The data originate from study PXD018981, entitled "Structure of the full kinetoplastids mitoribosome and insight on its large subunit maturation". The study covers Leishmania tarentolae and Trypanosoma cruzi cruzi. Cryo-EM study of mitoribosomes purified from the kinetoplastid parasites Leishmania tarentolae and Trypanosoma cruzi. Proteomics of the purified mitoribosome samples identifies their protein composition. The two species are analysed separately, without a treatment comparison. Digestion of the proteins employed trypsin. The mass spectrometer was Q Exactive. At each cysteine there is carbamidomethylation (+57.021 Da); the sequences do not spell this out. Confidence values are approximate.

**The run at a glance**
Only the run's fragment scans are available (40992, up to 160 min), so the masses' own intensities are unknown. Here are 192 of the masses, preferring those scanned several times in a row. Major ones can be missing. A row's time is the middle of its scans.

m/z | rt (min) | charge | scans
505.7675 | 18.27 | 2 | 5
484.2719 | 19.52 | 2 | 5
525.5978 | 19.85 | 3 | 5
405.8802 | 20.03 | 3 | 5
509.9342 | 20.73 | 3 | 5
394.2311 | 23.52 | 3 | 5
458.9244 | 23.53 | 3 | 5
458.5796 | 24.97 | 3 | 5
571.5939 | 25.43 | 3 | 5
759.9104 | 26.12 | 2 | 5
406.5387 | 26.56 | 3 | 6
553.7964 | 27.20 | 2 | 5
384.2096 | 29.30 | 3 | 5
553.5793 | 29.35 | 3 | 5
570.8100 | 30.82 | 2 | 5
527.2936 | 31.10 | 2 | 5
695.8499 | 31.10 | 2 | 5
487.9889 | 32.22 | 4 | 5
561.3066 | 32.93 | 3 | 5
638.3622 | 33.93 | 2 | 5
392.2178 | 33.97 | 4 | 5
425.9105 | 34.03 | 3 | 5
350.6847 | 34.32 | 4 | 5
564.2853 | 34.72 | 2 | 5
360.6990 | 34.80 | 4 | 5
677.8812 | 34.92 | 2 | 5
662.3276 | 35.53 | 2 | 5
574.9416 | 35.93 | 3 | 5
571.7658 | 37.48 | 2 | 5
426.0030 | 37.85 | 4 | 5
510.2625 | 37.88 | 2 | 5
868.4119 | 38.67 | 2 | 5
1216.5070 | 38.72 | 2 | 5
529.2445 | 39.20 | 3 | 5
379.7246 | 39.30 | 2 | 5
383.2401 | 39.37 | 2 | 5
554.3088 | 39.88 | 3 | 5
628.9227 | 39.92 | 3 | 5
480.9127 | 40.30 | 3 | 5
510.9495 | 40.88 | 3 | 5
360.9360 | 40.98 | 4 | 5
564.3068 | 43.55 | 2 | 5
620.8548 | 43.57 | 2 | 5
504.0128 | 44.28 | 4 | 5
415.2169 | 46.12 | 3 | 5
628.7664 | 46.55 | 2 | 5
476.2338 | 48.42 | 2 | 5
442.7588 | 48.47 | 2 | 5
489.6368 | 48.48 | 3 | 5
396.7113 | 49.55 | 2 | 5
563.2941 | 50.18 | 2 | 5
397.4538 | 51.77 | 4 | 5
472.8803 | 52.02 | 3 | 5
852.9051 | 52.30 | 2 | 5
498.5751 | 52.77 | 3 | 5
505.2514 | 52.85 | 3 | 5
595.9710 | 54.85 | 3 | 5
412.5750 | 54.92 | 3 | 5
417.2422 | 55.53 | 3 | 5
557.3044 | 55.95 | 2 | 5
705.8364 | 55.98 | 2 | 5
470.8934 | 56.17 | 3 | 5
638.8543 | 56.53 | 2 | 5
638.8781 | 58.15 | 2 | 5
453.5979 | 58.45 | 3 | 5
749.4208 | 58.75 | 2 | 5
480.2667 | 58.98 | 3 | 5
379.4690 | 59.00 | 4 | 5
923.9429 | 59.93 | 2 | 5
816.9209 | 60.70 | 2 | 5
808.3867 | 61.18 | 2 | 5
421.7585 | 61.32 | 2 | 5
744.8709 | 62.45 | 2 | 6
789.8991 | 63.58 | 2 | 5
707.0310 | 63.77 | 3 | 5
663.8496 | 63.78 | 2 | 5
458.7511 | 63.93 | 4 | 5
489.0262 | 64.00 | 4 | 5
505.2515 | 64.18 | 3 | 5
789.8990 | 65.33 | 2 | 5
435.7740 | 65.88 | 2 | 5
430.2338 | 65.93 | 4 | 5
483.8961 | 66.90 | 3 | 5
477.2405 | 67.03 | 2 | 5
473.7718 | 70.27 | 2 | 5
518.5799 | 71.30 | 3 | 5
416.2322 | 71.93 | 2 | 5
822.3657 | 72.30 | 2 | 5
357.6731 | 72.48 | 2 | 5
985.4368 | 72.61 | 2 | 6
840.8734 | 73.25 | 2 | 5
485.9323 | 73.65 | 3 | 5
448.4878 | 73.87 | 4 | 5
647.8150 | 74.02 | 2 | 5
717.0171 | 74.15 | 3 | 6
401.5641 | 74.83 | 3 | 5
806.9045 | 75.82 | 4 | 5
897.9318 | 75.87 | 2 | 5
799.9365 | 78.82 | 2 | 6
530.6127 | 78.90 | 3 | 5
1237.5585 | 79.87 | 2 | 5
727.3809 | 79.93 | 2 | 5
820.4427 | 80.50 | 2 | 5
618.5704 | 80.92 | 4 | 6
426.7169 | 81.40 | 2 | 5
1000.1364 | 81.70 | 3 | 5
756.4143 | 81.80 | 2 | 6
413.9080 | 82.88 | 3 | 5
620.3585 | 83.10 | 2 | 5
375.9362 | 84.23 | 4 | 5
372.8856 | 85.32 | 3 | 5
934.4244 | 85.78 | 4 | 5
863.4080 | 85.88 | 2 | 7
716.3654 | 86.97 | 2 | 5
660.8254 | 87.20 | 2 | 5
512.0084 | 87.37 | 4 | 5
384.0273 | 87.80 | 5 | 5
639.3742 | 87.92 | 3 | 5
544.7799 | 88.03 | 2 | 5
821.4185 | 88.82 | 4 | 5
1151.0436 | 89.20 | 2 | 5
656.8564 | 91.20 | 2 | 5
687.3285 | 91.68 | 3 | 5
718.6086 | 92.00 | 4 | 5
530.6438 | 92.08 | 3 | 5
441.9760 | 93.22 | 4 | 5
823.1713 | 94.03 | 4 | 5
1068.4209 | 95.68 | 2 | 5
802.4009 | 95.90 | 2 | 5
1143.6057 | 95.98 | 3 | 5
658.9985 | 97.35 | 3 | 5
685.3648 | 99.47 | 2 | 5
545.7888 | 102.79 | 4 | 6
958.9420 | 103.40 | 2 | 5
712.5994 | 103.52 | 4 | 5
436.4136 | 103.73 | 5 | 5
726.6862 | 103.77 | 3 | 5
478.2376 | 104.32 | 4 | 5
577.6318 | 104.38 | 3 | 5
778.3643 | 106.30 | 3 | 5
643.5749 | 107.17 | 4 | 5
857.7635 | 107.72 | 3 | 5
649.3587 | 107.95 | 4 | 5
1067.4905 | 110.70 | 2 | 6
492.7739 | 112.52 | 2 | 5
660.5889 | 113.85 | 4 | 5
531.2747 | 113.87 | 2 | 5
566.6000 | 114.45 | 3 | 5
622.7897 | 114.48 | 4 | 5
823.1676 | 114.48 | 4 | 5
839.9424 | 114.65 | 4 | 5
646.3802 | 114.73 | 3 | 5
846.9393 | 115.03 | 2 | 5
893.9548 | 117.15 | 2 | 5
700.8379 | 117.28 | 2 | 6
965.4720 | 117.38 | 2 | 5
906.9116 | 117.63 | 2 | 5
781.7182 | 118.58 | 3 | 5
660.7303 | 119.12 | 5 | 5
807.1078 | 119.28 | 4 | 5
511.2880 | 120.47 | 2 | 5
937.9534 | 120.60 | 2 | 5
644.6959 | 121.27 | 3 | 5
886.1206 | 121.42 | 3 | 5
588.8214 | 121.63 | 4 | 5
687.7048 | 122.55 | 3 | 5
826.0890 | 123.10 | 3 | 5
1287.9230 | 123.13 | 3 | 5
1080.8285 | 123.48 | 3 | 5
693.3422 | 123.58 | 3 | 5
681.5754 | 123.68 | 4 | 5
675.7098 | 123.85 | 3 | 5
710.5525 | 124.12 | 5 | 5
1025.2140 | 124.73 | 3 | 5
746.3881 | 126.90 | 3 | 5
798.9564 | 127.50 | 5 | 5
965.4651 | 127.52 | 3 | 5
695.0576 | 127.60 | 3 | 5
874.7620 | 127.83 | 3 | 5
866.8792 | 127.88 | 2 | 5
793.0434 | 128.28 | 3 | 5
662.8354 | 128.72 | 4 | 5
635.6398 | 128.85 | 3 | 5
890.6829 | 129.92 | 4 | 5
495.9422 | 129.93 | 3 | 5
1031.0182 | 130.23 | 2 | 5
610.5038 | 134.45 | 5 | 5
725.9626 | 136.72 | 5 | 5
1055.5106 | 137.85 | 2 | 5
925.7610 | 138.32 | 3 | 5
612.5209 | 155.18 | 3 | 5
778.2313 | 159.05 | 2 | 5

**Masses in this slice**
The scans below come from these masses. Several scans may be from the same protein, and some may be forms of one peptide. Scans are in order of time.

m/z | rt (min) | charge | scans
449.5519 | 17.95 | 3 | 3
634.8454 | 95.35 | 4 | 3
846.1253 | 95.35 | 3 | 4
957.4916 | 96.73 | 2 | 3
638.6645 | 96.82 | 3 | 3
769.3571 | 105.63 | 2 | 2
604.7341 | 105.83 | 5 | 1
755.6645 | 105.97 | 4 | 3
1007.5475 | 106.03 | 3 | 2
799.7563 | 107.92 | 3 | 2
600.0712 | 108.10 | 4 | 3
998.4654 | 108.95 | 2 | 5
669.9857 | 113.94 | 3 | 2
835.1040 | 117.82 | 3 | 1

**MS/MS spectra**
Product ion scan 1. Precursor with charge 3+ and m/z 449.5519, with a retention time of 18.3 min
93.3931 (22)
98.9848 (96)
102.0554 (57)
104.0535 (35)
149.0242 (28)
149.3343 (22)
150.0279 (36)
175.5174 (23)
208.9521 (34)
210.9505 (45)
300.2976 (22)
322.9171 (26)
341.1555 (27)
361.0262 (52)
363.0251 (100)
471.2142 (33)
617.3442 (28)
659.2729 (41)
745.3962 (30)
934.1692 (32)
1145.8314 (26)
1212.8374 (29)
Peak annotations: 617.3442 = y5 | 745.3962 = y7 | 471.2142 = b4 | 659.2729 = b6 | 102.0554 = E immonium | 104.0535 = M immonium
First choice: RPGCMGAEGQKR
Probability correct: 0.90

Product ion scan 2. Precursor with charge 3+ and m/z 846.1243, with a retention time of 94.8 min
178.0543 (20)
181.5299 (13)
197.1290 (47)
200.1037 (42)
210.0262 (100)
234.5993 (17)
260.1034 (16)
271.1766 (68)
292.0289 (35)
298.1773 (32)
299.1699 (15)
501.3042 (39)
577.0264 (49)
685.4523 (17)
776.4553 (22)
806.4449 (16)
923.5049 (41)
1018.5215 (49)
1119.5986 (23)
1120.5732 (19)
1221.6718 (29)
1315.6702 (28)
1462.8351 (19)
Peak annotations: 501.3042 = y5 | 806.4449 = y8 | 1018.5215 = y10 | 1315.6702 = y13 | 1119.5986 = y22 2+ | 200.1037 = b3 | 299.1699 = b4 | 1221.6718 = b13 | 271.1766 = a4 | 298.1773 = internal-PVT
First choice: AAGVPVKHVSAGFPVTPDAYAPVGTK
Probability correct: 0.60

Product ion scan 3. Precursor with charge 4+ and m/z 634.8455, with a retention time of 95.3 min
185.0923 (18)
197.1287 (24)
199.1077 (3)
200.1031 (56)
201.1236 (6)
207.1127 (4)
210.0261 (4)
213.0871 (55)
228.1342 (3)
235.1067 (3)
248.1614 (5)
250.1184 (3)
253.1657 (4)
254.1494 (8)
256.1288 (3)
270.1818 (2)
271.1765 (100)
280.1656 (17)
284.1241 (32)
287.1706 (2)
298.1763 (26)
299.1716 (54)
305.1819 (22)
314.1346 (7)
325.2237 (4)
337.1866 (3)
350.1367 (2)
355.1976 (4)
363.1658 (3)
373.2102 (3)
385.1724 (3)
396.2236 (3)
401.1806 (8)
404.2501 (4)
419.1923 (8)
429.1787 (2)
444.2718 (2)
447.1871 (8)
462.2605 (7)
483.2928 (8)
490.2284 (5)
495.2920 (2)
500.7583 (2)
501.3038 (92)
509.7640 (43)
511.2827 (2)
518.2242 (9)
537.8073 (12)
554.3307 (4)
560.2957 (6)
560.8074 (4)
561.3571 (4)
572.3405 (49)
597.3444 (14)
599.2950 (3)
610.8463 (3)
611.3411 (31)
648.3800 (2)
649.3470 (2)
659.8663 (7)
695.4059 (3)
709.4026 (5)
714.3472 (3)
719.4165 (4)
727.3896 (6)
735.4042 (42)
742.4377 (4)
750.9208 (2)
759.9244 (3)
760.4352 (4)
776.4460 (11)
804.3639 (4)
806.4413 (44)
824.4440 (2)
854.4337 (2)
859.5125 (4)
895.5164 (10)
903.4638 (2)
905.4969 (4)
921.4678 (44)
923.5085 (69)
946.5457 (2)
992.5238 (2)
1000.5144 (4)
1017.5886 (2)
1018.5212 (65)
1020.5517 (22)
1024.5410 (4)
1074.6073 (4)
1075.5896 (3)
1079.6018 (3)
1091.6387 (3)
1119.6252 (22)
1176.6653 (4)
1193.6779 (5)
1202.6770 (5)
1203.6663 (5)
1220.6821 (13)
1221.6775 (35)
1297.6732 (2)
Peak annotations: 248.1614 = y2 | 305.1819 = y3 | 404.2501 = y4 | 501.3038 = y5 | 572.3405 = y6 | 735.4042 = y7 | 806.4413 = y8 | 921.4678 = y9 | 1018.5212 = y10 | 509.7640 = y10 2+ | 200.1031 = b3 | 299.1716 = b4 | 396.2236 = b5 | 495.2920 = b6 | 859.5125 = b9 | 946.5457 = b10 | 1017.5886 = b11 | 1074.6073 = b12 | 537.8073 = b12 2+ | 1221.6775 = b13 | 611.3411 = b13 2+ | 659.8663 = b14 2+ | 709.4026 = b15 2+ | 759.9244 = b16 2+ | 287.1706 = y3-H2O | 483.2928 = y5-H2O | 554.3307 = y6-H2O | 903.4638 = y9-H2O | 1000.5144 = y10-H2O | 500.7583 = y10-H2O 2+ | 1297.6732 = y13-H2O | 649.3470 = y13-H2O 2+ | 742.4377 = b8-H2O | 1203.6663 = b13-H2O | 750.9208 = b16-H2O 2+ | 271.1765 = a4 | 1193.6779 = a13 | 185.0923 = internal-PD-CO | 197.1287 = internal-VP | 199.1077 = internal-TP | 201.1236 = internal-VT | 207.1127 = internal-AY-CO | 213.0871 = internal-PD | 228.1342 = internal-AGV | 235.1067 = internal-AY | 254.1494 = internal-GVP | 280.1656 = internal-PVT-H2O | 284.1241 = internal-PDA | 298.1763 = internal-PVT | 314.1346 = internal-TPD | 325.2237 = internal-PVK | 350.1367 = internal-DAY | 355.1976 = internal-PVGT | 363.1658 = internal-SAGF | 385.1724 = internal-TPDA | 447.1871 = internal-PDAY | 518.2242 = internal-PDAYA | 648.3800 = internal-PVKHVS
First choice: AAGVPVKHVSAGFPVTPDAYAPVGTK
Probability correct: 0.99

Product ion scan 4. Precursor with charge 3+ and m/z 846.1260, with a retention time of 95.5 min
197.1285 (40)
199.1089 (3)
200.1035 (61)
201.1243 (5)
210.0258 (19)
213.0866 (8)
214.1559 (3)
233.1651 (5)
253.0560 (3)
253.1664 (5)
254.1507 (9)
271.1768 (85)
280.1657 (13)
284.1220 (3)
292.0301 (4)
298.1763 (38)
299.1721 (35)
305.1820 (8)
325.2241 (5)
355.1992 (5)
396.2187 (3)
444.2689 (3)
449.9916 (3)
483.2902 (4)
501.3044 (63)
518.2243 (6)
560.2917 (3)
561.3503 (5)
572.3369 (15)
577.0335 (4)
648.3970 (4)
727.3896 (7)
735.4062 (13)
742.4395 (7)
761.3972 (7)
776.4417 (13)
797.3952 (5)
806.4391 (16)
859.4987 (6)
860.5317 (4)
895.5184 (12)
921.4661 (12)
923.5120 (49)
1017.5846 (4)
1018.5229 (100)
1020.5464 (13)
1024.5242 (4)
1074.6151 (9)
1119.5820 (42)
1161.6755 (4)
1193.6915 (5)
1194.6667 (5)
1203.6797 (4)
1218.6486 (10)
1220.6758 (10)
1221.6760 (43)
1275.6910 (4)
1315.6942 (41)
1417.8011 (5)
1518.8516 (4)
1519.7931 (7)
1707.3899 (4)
The same neutral mass as scan 3, at another charge and at about the same time. The peaks in common include scan 3's b13, y3, y5, y6, y7, y8, y9 and y10.
Peak annotations: 305.1820 = y3 | 501.3044 = y5 | 572.3369 = y6 | 735.4062 = y7 | 806.4391 = y8 | 921.4661 = y9 | 1018.5229 = y10 | 1119.5820 = y11 | 560.2917 = y11 2+ | 1218.6486 = y12 | 1315.6942 = y13 | 1519.7931 = y15 | 200.1035 = b3 | 299.1721 = b4 | 396.2187 = b5 | 859.4987 = b9 | 1017.5846 = b11 | 1074.6151 = b12 | 1221.6760 = b13 | 1417.8011 = b15 | 1518.8516 = b16 | 483.2902 = y5-H2O | 742.4395 = b8-H2O | 1203.6797 = b13-H2O | 271.1768 = a4 | 197.1285 = internal-VP | 199.1089 = internal-TP | 201.1243 = internal-VT | 213.0866 = internal-PD | 254.1507 = internal-GVP | 280.1657 = internal-PVT-H2O | 298.1763 = internal-PVT | 325.2241 = internal-PVK | 355.1992 = internal-PVGT | 518.2243 = internal-PDAYA | 561.3503 = internal-PVKHV
First choice: AAGVPVKHVSAGFPVTPDAYAPVGTK
Probability correct: 0.99

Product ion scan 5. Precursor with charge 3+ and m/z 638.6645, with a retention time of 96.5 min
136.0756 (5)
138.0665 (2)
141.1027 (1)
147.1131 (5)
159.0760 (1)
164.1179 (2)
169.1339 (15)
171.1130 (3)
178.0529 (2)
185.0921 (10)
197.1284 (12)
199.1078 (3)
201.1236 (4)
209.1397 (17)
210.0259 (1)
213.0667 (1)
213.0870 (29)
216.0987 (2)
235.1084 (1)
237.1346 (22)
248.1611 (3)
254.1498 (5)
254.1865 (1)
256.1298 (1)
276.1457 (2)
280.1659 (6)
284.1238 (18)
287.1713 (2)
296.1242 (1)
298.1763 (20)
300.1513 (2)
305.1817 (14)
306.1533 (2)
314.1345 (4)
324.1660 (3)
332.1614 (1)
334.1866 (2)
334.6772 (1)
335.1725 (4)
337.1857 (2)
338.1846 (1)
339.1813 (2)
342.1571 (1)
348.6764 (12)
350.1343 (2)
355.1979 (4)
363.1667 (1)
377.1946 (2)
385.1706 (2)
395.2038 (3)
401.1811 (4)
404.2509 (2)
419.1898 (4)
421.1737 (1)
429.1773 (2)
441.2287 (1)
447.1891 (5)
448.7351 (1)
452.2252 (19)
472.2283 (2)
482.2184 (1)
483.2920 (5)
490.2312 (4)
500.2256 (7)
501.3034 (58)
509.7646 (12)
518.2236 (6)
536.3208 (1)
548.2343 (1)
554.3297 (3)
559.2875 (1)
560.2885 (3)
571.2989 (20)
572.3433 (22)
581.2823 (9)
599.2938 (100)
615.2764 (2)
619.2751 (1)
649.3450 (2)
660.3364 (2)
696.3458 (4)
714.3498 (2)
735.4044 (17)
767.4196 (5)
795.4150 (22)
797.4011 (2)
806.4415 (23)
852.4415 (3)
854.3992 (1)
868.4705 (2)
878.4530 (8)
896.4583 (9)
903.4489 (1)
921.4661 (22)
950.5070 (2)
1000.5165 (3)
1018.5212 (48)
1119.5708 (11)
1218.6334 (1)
Compared with scan 3, the neutral mass is about 622.38 Da lighter. Shared peaks include scan 3's y4, y5, y6, y7, y8, y9, y10 and y10 2+. Shifted by that mass: scan 3's b9 to 237.1346 (b2 here), b10 to 324.1660 (b3 here), b11 to 395.2038 (b4 here), b12 to 452.2252 (b5 here), b13 to 599.2938 (b6 here).
Peak annotations: 147.1131 = y1 | 248.1611 = y2 | 305.1817 = y3 | 404.2509 = y4 | 501.3034 = y5 | 572.3433 = y6 | 735.4044 = y7 | 806.4415 = y8 | 921.4661 = y9 | 1018.5212 = y10 | 509.7646 = y10 2+ | 1119.5708 = y11 | 560.2885 = y11 2+ | 1218.6334 = y12 | 237.1346 = b2 | 324.1660 = b3 | 395.2038 = b4 | 452.2252 = b5 | 599.2938 = b6 | 300.1513 = b6 2+ | 696.3458 = b7 | 348.6764 = b7 2+ | 795.4150 = b8 | 896.4583 = b9 | 448.7351 = b9 2+ | 287.1713 = y3-H2O | 483.2920 = y5-H2O | 554.3297 = y6-H2O | 903.4489 = y9-H2O | 1000.5165 = y10-H2O | 649.3450 = y13-H2O 2+ | 306.1533 = b3-H2O | 377.1946 = b4-H2O | 581.2823 = b6-H2O | 878.4530 = b9-H2O | 209.1397 = a2 | 571.2989 = a6 | 767.4196 = a8 | 868.4705 = a9 | 159.0760 = internal-SA | 169.1339 = internal-PV-CO | 171.1130 = internal-TP-CO | 185.0921 = internal-PD-CO | 197.1284 = internal-PV | 199.1078 = internal-TP | 201.1236 = internal-VT | 213.0870 = internal-PD | 216.0987 = internal-SAG | 235.1084 = internal-AY | 254.1498 = internal-PVG | 280.1659 = internal-PVT-H2O | 284.1238 = internal-PDA | 296.1242 = internal-TPD-H2O | 298.1763 = internal-PVT | 314.1345 = internal-TPD | 332.1614 = internal-YAP | 350.1343 = internal-DAY | 355.1979 = internal-PVGT | 363.1667 = internal-SAGF | 385.1706 = internal-TPDA | 421.1737 = internal-DAYA | 447.1891 = internal-PDAY | 518.2236 = internal-PDAYA | 615.2764 = internal-PDAYAP | 136.0756 = Y immonium
First choice: HVSAGFPVTPDAYAPVGTK
Probability correct: 0.99

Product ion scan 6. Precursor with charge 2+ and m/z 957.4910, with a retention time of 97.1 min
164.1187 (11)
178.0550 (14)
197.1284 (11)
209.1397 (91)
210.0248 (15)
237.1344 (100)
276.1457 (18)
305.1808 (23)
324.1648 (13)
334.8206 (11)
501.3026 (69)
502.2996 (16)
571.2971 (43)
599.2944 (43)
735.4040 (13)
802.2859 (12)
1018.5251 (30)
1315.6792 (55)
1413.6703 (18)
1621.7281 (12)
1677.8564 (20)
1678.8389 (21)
The same neutral mass as scan 5, in a different charge state. Shared peaks include scan 5's b2, b3, b6, y3, y5, y7 and y10.
Peak annotations: 305.1808 = y3 | 501.3026 = y5 | 735.4040 = y7 | 1018.5251 = y10 | 1315.6792 = y13 | 1677.8564 = y17 | 237.1344 = b2 | 324.1648 = b3 | 599.2944 = b6 | 1413.6703 = b14 | 209.1397 = a2 | 571.2971 = a6 | 197.1284 = internal-PV
First choice: HVSAGFPVTPDAYAPVGTK
Probability correct: 0.90

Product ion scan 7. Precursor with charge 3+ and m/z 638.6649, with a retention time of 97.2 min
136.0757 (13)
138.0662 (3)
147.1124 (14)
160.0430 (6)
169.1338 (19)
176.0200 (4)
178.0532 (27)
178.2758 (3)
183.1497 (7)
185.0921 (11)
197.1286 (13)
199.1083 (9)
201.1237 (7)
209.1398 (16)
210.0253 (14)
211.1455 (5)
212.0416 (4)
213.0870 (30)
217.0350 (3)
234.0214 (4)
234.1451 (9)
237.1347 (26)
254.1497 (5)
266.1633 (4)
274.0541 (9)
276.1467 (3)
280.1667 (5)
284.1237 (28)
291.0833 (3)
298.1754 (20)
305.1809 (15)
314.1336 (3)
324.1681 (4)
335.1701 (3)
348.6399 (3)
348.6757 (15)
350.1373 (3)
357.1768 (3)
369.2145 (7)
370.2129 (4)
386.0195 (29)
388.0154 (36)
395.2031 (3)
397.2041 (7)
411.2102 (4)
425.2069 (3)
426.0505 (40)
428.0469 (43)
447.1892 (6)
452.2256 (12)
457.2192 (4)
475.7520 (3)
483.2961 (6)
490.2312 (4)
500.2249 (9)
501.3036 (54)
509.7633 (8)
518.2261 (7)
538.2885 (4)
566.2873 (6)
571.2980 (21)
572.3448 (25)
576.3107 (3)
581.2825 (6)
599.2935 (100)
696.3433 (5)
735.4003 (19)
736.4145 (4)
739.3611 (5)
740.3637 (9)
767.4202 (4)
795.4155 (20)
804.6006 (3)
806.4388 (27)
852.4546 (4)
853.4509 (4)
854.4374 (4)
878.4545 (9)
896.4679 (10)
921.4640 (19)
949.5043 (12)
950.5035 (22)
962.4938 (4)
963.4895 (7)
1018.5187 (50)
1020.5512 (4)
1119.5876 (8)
Same precursor as scan 5. Recurring here: scan 5's y3, y5, y6, y7, y8, y9, y10 and y10 2+.
Peak annotations: 147.1124 = y1 | 305.1809 = y3 | 501.3036 = y5 | 572.3448 = y6 | 735.4003 = y7 | 806.4388 = y8 | 921.4640 = y9 | 1018.5187 = y10 | 509.7633 = y10 2+ | 237.1347 = b2 | 324.1681 = b3 | 395.2031 = b4 | 452.2256 = b5 | 599.2935 = b6 | 696.3433 = b7 | 348.6757 = b7 2+ | 795.4155 = b8 | 896.4679 = b9 | 483.2961 = y5-H2O | 581.2825 = b6-H2O | 878.4545 = b9-H2O | 209.1398 = a2 | 571.2980 = a6 | 767.4202 = a8 | 169.1338 = internal-PV-CO | 185.0921 = internal-PD-CO | 197.1286 = internal-PV | 199.1083 = internal-TP | 201.1237 = internal-VT | 213.0870 = internal-PD | 254.1497 = internal-PVG | 280.1667 = internal-PVT-H2O | 284.1237 = internal-PDA | 298.1754 = internal-PVT | 314.1336 = internal-TPD | 350.1373 = internal-DAY | 447.1892 = internal-PDAY | 518.2261 = internal-PDAYA | 136.0757 = Y immonium
First choice: HVSAGFPVTPDAYAPVGTK
Probability correct: 0.99

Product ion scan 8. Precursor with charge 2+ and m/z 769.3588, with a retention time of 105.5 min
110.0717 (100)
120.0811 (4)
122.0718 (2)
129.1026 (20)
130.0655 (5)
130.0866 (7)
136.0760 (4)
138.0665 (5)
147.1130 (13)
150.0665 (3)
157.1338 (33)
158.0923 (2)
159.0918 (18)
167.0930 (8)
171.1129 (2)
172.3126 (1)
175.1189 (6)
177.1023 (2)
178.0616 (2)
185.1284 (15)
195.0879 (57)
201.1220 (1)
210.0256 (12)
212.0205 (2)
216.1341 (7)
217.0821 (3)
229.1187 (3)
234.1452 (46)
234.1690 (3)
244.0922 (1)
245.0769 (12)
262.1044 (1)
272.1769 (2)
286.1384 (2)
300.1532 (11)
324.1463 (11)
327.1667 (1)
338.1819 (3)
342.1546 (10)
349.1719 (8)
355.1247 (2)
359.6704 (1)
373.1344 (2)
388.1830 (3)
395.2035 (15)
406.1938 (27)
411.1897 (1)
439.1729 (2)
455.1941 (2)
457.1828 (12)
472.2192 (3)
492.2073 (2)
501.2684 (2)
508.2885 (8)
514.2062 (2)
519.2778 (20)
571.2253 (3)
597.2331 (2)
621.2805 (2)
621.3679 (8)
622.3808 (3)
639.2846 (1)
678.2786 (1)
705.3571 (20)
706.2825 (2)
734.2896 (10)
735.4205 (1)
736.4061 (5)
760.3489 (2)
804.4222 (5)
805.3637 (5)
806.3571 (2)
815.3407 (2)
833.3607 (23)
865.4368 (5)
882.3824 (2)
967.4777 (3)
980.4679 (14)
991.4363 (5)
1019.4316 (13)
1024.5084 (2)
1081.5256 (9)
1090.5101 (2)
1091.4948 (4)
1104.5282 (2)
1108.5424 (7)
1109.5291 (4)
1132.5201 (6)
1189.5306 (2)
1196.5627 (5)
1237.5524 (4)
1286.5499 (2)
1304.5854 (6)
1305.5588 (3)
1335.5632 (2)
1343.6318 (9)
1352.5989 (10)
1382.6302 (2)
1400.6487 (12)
Peak annotations: 147.1130 = y1 | 234.1452 = y2 | 349.1719 = y3 | 406.1938 = y4 | 519.2778 = y5 | 705.3571 = y6 | 804.4222 = y7 | 1024.5084 = y9 | 1081.5256 = y10 | 1196.5627 = y11 | 1343.6318 = y12 | 1400.6487 = y13 | 195.0879 = b2 | 342.1546 = b3 | 457.1828 = b4 | 514.2062 = b5 | 571.2253 = b6 | 734.2896 = b7 | 833.3607 = b8 | 1019.4316 = b9 | 1132.5201 = b10 | 1189.5306 = b11 | 129.1026 = y1-H2O | 130.0866 = y1-NH3 | 216.1341 = y2-H2O | 388.1830 = y4-H2O | 501.2684 = y5-H2O | 1382.6302 = y13-H2O | 324.1463 = b3-H2O | 439.1729 = b4-H2O | 815.3407 = b8-H2O | 1286.5499 = b12-H2O | 167.0930 = a2 | 805.3637 = a8 | 991.4363 = a9 | 1104.5282 = a10 | 760.3489 = prec-H2O 2+ | 171.1129 = internal-LG | 286.1384 = internal-LGD | 472.2192 = internal-WLGD | 110.0717 = H immonium | 120.0811 = F immonium | 136.0760 = Y immonium | 159.0918 = W immonium
First choice: HGFDGGYVWLGDSK
Probability correct: 0.99
Likely interfering peptide: ALDEQDEDLLGYR, charge 2, m/z 768.86; its peaks: 175.1189 = y1 | 185.1284 = b2 | 300.1532 = b3 | 338.1819 = y2 | 395.2035 = y3 | 508.2885 = y4 | 621.3679 = y5 | 865.4368 = y7 | 980.4679 = y8 | 1352.5989 = y11

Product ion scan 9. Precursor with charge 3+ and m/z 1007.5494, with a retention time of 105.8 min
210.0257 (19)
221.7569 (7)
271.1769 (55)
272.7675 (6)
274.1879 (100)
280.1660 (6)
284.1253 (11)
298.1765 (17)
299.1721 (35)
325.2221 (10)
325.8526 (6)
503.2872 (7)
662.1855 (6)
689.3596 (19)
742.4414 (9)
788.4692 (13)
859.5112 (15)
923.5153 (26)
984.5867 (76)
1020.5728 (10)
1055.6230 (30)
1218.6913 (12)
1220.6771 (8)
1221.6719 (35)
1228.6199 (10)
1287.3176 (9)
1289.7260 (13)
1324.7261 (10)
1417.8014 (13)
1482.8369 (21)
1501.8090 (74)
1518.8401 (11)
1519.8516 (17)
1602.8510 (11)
Peak annotations: 274.1879 = y2 | 788.4692 = y7 | 984.5867 = y9 | 1055.6230 = y10 | 1218.6913 = y11 | 1289.7260 = y12 | 1501.8090 = y14 | 1602.8510 = y15 | 299.1721 = b4 | 859.5112 = b9 | 1221.6719 = b13 | 1417.8014 = b15 | 1518.8401 = b16 | 742.4414 = b8-H2O | 271.1769 = a4 | 280.1660 = internal-PVT-H2O | 284.1253 = internal-PDA | 298.1765 = internal-PVT | 325.2221 = internal-PVK | 1519.8516 = b16 isotope
First choice: AAGVPVKHVSAGFPVTPDAYAPVGTKLDVR at M+1
Probability correct: 0.90

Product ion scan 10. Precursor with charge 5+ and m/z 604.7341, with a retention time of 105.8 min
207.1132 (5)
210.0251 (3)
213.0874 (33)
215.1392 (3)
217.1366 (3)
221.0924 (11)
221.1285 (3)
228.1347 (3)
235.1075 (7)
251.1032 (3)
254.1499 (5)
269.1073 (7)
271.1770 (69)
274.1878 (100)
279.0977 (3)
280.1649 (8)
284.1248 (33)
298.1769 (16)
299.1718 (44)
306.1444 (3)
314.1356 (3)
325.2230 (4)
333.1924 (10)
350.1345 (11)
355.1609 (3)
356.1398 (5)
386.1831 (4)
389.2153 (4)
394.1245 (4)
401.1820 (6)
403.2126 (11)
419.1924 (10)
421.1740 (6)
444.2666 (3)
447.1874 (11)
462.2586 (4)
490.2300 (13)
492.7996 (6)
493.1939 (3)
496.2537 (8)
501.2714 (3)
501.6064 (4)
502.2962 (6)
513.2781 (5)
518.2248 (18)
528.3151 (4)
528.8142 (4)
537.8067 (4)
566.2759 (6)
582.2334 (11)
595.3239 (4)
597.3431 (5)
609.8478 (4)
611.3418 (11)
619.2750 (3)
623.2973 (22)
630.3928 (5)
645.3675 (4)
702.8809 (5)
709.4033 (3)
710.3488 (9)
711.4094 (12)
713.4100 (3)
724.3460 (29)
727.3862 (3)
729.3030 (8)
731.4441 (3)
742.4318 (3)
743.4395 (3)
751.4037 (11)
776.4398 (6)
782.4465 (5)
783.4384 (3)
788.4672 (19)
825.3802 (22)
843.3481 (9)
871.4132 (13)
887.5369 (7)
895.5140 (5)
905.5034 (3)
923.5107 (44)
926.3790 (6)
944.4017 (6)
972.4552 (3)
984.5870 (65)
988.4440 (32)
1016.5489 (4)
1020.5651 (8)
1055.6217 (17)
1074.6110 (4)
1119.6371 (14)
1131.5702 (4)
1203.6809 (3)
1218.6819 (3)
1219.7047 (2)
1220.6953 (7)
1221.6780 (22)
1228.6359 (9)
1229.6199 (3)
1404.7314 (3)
Compared with scan 4, this peptide measures about 483.28 Da heavier. The peaks in common include that scan's b4, b12 and b13. Moved by the same mass: scan 4's y3 to 788.4672 (y7 here), y5 to 984.5870 (y9 here), y6 to 1055.6217 (y10 here), y7 to 1218.6819 (y11 here), y9 to 1404.7314 (y13 here).
Peak annotations: 274.1878 = y2 | 389.2153 = y3 | 502.2962 = y4 | 630.3928 = y5 | 731.4441 = y6 | 788.4672 = y7 | 887.5369 = y8 | 444.2666 = y8 2+ | 984.5870 = y9 | 492.7996 = y9 2+ | 1055.6217 = y10 | 528.3151 = y10 2+ | 1218.6819 = y11 | 609.8478 = y11 2+ | 645.3675 = y12 2+ | 1404.7314 = y13 | 702.8809 = y13 2+ | 751.4037 = y14 2+ | 501.2714 = y14 3+ | 299.1718 = b4 | 254.1499 = b8 3+ | 1074.6110 = b12 | 537.8067 = b12 2+ | 1221.6780 = b13 | 611.3418 = b13 2+ | 709.4033 = b15 2+ | 742.4318 = b8-H2O | 1203.6809 = b13-H2O | 271.1770 = a4 | 228.1347 = internal-AGV | 280.1649 = internal-PVT-H2O | 284.1248 = internal-PDA | 298.1769 = internal-PVT | 306.1444 = internal-AYA | 314.1356 = internal-TPD | 325.2230 = internal-PVK | 350.1345 = internal-DAY | 421.1740 = internal-DAYA | 447.1874 = internal-PDAY | 518.2248 = internal-PDAYA | 501.6064 = y14 3+ isotope | 528.8142 = y10 2+ isotope
First choice: AAGVPVKHVSAGFPVTPDAYAPVGTKLDVR
Probability correct: 0.99

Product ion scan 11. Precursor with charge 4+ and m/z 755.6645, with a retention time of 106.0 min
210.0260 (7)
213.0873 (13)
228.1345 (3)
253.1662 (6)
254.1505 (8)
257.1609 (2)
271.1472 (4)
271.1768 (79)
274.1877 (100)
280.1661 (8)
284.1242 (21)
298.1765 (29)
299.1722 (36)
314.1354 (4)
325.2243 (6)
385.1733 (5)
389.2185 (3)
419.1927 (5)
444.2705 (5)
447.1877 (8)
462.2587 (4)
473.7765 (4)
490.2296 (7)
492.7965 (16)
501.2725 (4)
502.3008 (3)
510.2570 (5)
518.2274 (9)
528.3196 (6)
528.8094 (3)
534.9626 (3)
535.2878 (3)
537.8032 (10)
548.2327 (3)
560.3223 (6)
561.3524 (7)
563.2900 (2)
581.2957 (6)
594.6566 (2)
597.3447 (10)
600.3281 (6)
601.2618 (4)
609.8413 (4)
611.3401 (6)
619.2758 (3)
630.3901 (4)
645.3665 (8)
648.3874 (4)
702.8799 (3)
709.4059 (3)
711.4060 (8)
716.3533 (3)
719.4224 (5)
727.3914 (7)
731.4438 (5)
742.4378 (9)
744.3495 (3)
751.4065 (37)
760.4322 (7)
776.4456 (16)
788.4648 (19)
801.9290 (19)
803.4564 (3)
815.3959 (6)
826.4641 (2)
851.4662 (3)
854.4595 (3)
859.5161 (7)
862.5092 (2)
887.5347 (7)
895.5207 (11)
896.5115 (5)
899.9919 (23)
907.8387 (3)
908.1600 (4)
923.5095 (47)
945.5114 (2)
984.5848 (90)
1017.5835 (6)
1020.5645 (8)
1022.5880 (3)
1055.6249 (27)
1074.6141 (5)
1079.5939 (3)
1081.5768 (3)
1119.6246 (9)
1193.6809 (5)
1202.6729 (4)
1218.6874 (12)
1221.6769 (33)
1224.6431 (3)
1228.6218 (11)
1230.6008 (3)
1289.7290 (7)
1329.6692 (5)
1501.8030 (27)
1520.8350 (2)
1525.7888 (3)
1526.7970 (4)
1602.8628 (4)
The same neutral mass as scan 10, at another charge and at about the same time. Recurring here: that scan's y10, y10 2+, y11, y11 2+, y12 2+, y13 2+, y14 2+ and y14 3+.
Peak annotations: 274.1877 = y2 | 389.2185 = y3 | 502.3008 = y4 | 630.3901 = y5 | 731.4438 = y6 | 788.4648 = y7 | 887.5347 = y8 | 444.2705 = y8 2+ | 984.5848 = y9 | 492.7965 = y9 2+ | 1055.6249 = y10 | 528.3196 = y10 2+ | 1218.6874 = y11 | 609.8413 = y11 2+ | 1289.7290 = y12 | 645.3665 = y12 2+ | 702.8799 = y13 2+ | 1501.8030 = y14 | 751.4065 = y14 2+ | 501.2725 = y14 3+ | 1602.8628 = y15 | 801.9290 = y15 2+ | 534.9626 = y15 3+ | 851.4662 = y16 2+ | 899.9919 = y17 2+ | 600.3281 = y17 3+ | 907.8387 = y26 3+ | 299.1722 = b4 | 254.1505 = b8 3+ | 859.5161 = b9 | 473.7765 = b10 2+ | 1017.5835 = b11 | 1074.6141 = b12 | 537.8032 = b12 2+ | 1221.6769 = b13 | 611.3401 = b13 2+ | 709.4059 = b15 2+ | 257.1609 = y2-NH3 | 742.4378 = b8-H2O | 528.8094 = b12-H2O 2+ | 271.1768 = a4 | 1193.6809 = a13 | 213.0873 = internal-PD | 228.1345 = internal-AGV | 280.1661 = internal-PVT-H2O | 284.1242 = internal-PDA | 298.1765 = internal-PVT | 314.1354 = internal-TPD | 325.2243 = internal-PVK | 385.1733 = internal-TPDA | 447.1877 = internal-PDAY | 510.2570 = internal-PVTPD | 518.2274 = internal-PDAYA | 561.3524 = internal-PVKHV | 581.2957 = internal-PVTPDA | 648.3874 = internal-PVKHVS
First choice: AAGVPVKHVSAGFPVTPDAYAPVGTKLDVR
Probability correct: 0.99

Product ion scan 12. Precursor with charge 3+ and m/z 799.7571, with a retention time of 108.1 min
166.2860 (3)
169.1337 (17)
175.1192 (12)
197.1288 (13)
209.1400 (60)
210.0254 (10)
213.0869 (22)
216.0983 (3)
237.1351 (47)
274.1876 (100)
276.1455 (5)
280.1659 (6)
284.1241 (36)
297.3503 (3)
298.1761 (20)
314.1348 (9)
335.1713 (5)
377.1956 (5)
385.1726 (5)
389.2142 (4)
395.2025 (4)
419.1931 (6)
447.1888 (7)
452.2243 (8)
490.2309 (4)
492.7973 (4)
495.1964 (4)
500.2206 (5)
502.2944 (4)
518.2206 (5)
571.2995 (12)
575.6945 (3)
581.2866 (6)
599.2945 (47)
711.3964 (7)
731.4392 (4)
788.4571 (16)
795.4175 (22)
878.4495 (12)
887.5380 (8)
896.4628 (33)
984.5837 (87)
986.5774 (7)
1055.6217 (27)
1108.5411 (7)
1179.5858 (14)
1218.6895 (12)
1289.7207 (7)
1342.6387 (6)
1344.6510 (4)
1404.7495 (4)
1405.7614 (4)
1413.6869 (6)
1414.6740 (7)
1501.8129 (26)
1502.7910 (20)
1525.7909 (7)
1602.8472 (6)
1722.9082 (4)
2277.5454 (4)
Relative to scan 7, this peptide measures about 483.28 Da heavier. The peaks in common include scan 7's b2, b4, b5, b6, b8 and b9. Moved by the same mass: that scan's y3 to 788.4571 (y7 here), y5 to 984.5837 (y9 here), y6 to 1055.6217 (y10 here), y7 to 1218.6895 (y11 here), y8 to 1289.7207 (y12 here).
Peak annotations: 175.1192 = y1 | 274.1876 = y2 | 389.2142 = y3 | 502.2944 = y4 | 731.4392 = y6 | 788.4571 = y7 | 887.5380 = y8 | 984.5837 = y9 | 492.7973 = y9 2+ | 1055.6217 = y10 | 1218.6895 = y11 | 1289.7207 = y12 | 1404.7495 = y13 | 1501.8129 = y14 | 1602.8472 = y15 | 237.1351 = b2 | 395.2025 = b4 | 452.2243 = b5 | 599.2945 = b6 | 795.4175 = b8 | 896.4628 = b9 | 1108.5411 = b11 | 1179.5858 = b12 | 1342.6387 = b13 | 1413.6869 = b14 | 377.1956 = b4-H2O | 581.2866 = b6-H2O | 878.4495 = b9-H2O | 209.1400 = a2 | 571.2995 = a6 | 169.1337 = internal-PV-CO | 197.1288 = internal-PV | 213.0869 = internal-PD | 216.0983 = internal-SAG | 280.1659 = internal-PVT-H2O | 284.1241 = internal-PDA | 298.1761 = internal-PVT | 314.1348 = internal-TPD | 385.1726 = internal-TPDA | 447.1888 = internal-PDAY | 1405.7614 = y13 isotope
First choice: HVSAGFPVTPDAYAPVGTKLDVR
Probability correct: 0.99

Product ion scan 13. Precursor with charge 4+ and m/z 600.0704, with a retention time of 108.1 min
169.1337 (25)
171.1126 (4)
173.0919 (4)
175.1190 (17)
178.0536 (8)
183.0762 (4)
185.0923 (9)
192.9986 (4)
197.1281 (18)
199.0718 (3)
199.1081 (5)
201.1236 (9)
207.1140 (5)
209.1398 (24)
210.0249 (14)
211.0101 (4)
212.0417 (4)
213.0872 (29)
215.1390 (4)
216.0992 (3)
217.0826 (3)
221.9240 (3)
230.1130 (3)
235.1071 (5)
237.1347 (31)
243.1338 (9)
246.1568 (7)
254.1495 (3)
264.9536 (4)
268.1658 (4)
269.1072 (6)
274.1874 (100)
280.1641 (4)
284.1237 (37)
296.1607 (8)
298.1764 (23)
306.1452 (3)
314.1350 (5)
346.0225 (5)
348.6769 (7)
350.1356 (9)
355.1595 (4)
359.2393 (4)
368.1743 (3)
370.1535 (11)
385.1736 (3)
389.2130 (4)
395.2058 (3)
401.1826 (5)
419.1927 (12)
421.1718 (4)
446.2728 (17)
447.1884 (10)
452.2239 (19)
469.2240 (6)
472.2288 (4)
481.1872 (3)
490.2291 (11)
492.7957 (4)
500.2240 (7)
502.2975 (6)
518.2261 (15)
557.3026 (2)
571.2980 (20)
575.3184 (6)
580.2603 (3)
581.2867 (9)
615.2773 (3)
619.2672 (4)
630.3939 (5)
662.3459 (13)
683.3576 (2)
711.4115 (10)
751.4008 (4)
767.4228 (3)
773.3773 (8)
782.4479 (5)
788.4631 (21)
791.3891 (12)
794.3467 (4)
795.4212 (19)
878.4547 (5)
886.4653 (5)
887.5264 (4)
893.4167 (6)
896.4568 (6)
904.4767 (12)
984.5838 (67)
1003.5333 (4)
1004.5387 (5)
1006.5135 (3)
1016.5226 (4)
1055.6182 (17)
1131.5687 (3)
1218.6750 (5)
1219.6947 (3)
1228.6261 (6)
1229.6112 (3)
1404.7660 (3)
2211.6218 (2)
The same neutral mass as scan 12, in a different charge state and at about the same time. Recurring here: scan 12's y4, y7, y8, y9, y9 2+, y10, y11 and y13.
Peak annotations: 175.1190 = y1 | 274.1874 = y2 | 389.2130 = y3 | 502.2975 = y4 | 630.3939 = y5 | 788.4631 = y7 | 887.5264 = y8 | 984.5838 = y9 | 492.7957 = y9 2+ | 1055.6182 = y10 | 1218.6750 = y11 | 1404.7660 = y13 | 751.4008 = y14 2+ | 237.1347 = b2 | 395.2058 = b4 | 452.2239 = b5 | 348.6769 = b7 2+ | 795.4212 = b8 | 896.4568 = b9 | 581.2867 = b6-H2O | 878.4547 = b9-H2O | 209.1398 = a2 | 767.4228 = a8 | 169.1337 = internal-PV-CO | 171.1126 = internal-TP-CO | 185.0923 = internal-PD-CO | 197.1281 = internal-PV | 199.1081 = internal-TP | 201.1236 = internal-VT | 207.1140 = internal-AY-CO | 213.0872 = internal-PD | 216.0992 = internal-SAG | 235.1071 = internal-AY | 254.1495 = internal-PVG | 268.1658 = internal-APV | 280.1641 = internal-PVT-H2O | 284.1237 = internal-PDA | 298.1764 = internal-PVT | 306.1452 = internal-AYA | 314.1350 = internal-TPD | 350.1356 = internal-DAY | 385.1736 = internal-TPDA | 421.1718 = internal-DAYA | 447.1884 = internal-PDAY | 518.2261 = internal-PDAYA | 615.2773 = internal-PDAYAP
First choice: HVSAGFPVTPDAYAPVGTKLDVR
Probability correct: 0.99

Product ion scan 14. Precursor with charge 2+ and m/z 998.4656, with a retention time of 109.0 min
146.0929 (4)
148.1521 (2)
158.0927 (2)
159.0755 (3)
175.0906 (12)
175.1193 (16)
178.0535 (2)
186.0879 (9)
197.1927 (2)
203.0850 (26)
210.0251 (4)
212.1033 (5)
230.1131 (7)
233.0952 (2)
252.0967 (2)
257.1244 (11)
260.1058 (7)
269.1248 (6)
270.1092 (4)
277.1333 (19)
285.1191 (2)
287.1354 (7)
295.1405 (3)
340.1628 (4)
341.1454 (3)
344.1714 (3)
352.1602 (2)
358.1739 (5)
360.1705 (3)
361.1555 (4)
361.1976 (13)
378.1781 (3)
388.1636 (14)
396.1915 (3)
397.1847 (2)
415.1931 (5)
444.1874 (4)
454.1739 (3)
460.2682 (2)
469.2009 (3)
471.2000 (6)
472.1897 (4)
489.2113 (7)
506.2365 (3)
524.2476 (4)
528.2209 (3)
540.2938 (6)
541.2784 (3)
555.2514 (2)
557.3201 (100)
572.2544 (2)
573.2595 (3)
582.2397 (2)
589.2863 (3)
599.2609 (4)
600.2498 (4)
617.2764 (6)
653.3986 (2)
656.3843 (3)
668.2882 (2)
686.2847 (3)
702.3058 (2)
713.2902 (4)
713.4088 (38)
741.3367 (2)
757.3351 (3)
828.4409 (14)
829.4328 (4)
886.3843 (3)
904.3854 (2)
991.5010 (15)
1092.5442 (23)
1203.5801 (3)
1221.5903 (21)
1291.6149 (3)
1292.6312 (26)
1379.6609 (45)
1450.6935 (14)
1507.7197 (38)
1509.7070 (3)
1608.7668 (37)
Peak annotations: 175.1193 = y1 | 361.1976 = y2 | 460.2682 = y3 | 557.3201 = y4 | 656.3843 = y5 | 713.4088 = y6 | 828.4409 = y7 | 991.5010 = y8 | 1092.5442 = y9 | 1221.5903 = y10 | 1292.6312 = y11 | 1379.6609 = y12 | 1450.6935 = y13 | 1507.7197 = y14 | 1608.7668 = y15 | 203.0850 = b2 | 260.1058 = b3 | 388.1636 = b4 | 489.2113 = b5 | 617.2764 = b7 | 904.3854 = b10 | 158.0927 = y1-NH3 | 344.1714 = y2-NH3 | 540.2938 = y4-NH3 | 1203.5801 = y10-H2O | 471.2000 = b5-H2O | 472.1897 = b5-NH3 | 528.2209 = b6-H2O | 599.2609 = b7-H2O | 600.2498 = b7-NH3 | 686.2847 = b8-H2O | 757.3351 = b9-H2O | 886.3843 = b10-H2O | 175.0906 = a2 | 360.1705 = a4 | 159.0755 = internal-TG | 186.0879 = internal-GQ | 212.1033 = internal-QT-H2O | 230.1131 = internal-QT | 257.1244 = internal-AGQ | 269.1248 = internal-GQT-H2O | 287.1354 = internal-GQT | 358.1739 = internal-AGQT
First choice: MAGQTGASAETYDGVPVWR
Probability correct: 0.99

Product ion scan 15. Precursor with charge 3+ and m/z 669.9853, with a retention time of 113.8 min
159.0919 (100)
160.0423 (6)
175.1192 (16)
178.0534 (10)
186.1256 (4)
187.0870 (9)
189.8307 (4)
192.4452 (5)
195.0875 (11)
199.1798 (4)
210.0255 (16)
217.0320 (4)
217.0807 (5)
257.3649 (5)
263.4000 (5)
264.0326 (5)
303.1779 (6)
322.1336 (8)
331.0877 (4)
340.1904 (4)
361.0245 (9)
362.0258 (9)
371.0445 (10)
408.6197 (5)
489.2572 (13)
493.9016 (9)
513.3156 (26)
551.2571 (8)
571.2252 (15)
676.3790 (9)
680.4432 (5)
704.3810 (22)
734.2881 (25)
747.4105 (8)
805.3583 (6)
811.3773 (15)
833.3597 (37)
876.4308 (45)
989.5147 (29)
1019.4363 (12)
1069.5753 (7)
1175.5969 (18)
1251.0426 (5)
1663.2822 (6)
Against scan 8, the neutral mass is about 470.23 Da heavier. Recurring here: scan 8's b2, b6, b7, b8 and b9. Moved by the same mass: scan 8's y2 to 704.3810 (y5 here), y4 to 876.4308 (y7 here), y5 to 989.5147 (y8 here), y6 to 1175.5969 (y9 here).
Peak annotations: 175.1192 = y1 | 303.1779 = y2 | 489.2572 = y3 | 704.3810 = y5 | 876.4308 = y7 | 989.5147 = y8 | 1175.5969 = y9 | 195.0875 = b2 | 571.2252 = b6 | 734.2881 = b7 | 833.3597 = b8 | 1019.4363 = b9 | 805.3583 = a8 | 159.0919 = W immonium
First choice: HGFDGGYVWLGDSKWQR
Probability correct: 0.99

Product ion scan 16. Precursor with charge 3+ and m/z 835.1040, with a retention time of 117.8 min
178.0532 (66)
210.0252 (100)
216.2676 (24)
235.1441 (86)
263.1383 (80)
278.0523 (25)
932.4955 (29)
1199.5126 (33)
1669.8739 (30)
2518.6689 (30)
Peak annotations: 932.4955 = y8 | 1669.8739 = y14 | 263.1383 = b2 | 235.1441 = a2
First choice: VYVGAMNVPVEFHKPHVAAFYK
Probability correct: 0.60

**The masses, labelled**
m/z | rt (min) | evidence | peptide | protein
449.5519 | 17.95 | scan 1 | RPGCMGAEGQKR | Large ribosomal subunit protein uL3m (A0A640KS05)
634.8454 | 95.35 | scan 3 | AAGVPVKHVSAGFPVTPDAYAPVGTK | Large ribosomal subunit protein uL3m (A0A640KS05)
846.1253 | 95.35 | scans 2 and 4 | AAGVPVKHVSAGFPVTPDAYAPVGTK | Large ribosomal subunit protein uL3m (A0A640KS05)
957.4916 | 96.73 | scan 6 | HVSAGFPVTPDAYAPVGTK | Large ribosomal subunit protein uL3m (A0A640KS05)
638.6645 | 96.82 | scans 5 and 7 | HVSAGFPVTPDAYAPVGTK | Large ribosomal subunit protein uL3m (A0A640KS05)
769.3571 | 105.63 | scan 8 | HGFDGGYVWLGDSK | Large ribosomal subunit protein uL3m (A0A640KS05)
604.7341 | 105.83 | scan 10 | AAGVPVKHVSAGFPVTPDAYAPVGTKLDVR | Large ribosomal subunit protein uL3m (A0A640KS05)
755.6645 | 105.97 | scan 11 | AAGVPVKHVSAGFPVTPDAYAPVGTKLDVR | Large ribosomal subunit protein uL3m (A0A640KS05)
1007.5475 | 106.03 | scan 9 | AAGVPVKHVSAGFPVTPDAYAPVGTKLDVR at M+1 | Large ribosomal subunit protein uL3m (A0A640KS05)
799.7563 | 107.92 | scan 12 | HVSAGFPVTPDAYAPVGTKLDVR | Large ribosomal subunit protein uL3m (A0A640KS05)
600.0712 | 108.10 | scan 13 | HVSAGFPVTPDAYAPVGTKLDVR | Large ribosomal subunit protein uL3m (A0A640KS05)
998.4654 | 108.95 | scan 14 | MAGQTGASAETYDGVPVWR | Large ribosomal subunit protein uL3m (A0A640KS05)
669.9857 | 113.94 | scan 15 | HGFDGGYVWLGDSKWQR | Large ribosomal subunit protein uL3m (A0A640KS05)
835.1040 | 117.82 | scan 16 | VYVGAMNVPVEFHKPHVAAFYK (uncertain) | Large ribosomal subunit protein uL3m (A0A640KS05), if the peptide is right

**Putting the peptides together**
- Scans 1, 3, 4, 5, 6, 7, 8, 9, 10, 11, 12, 13, 14 and 15: 8 peptides of Large ribosomal subunit protein uL3m (LtaPh_2900300, A0A640KS05). These scans cover residues 200-229, 255-283 and 290-308 of its 467 residues. Scans 2 and 16 may belong here too.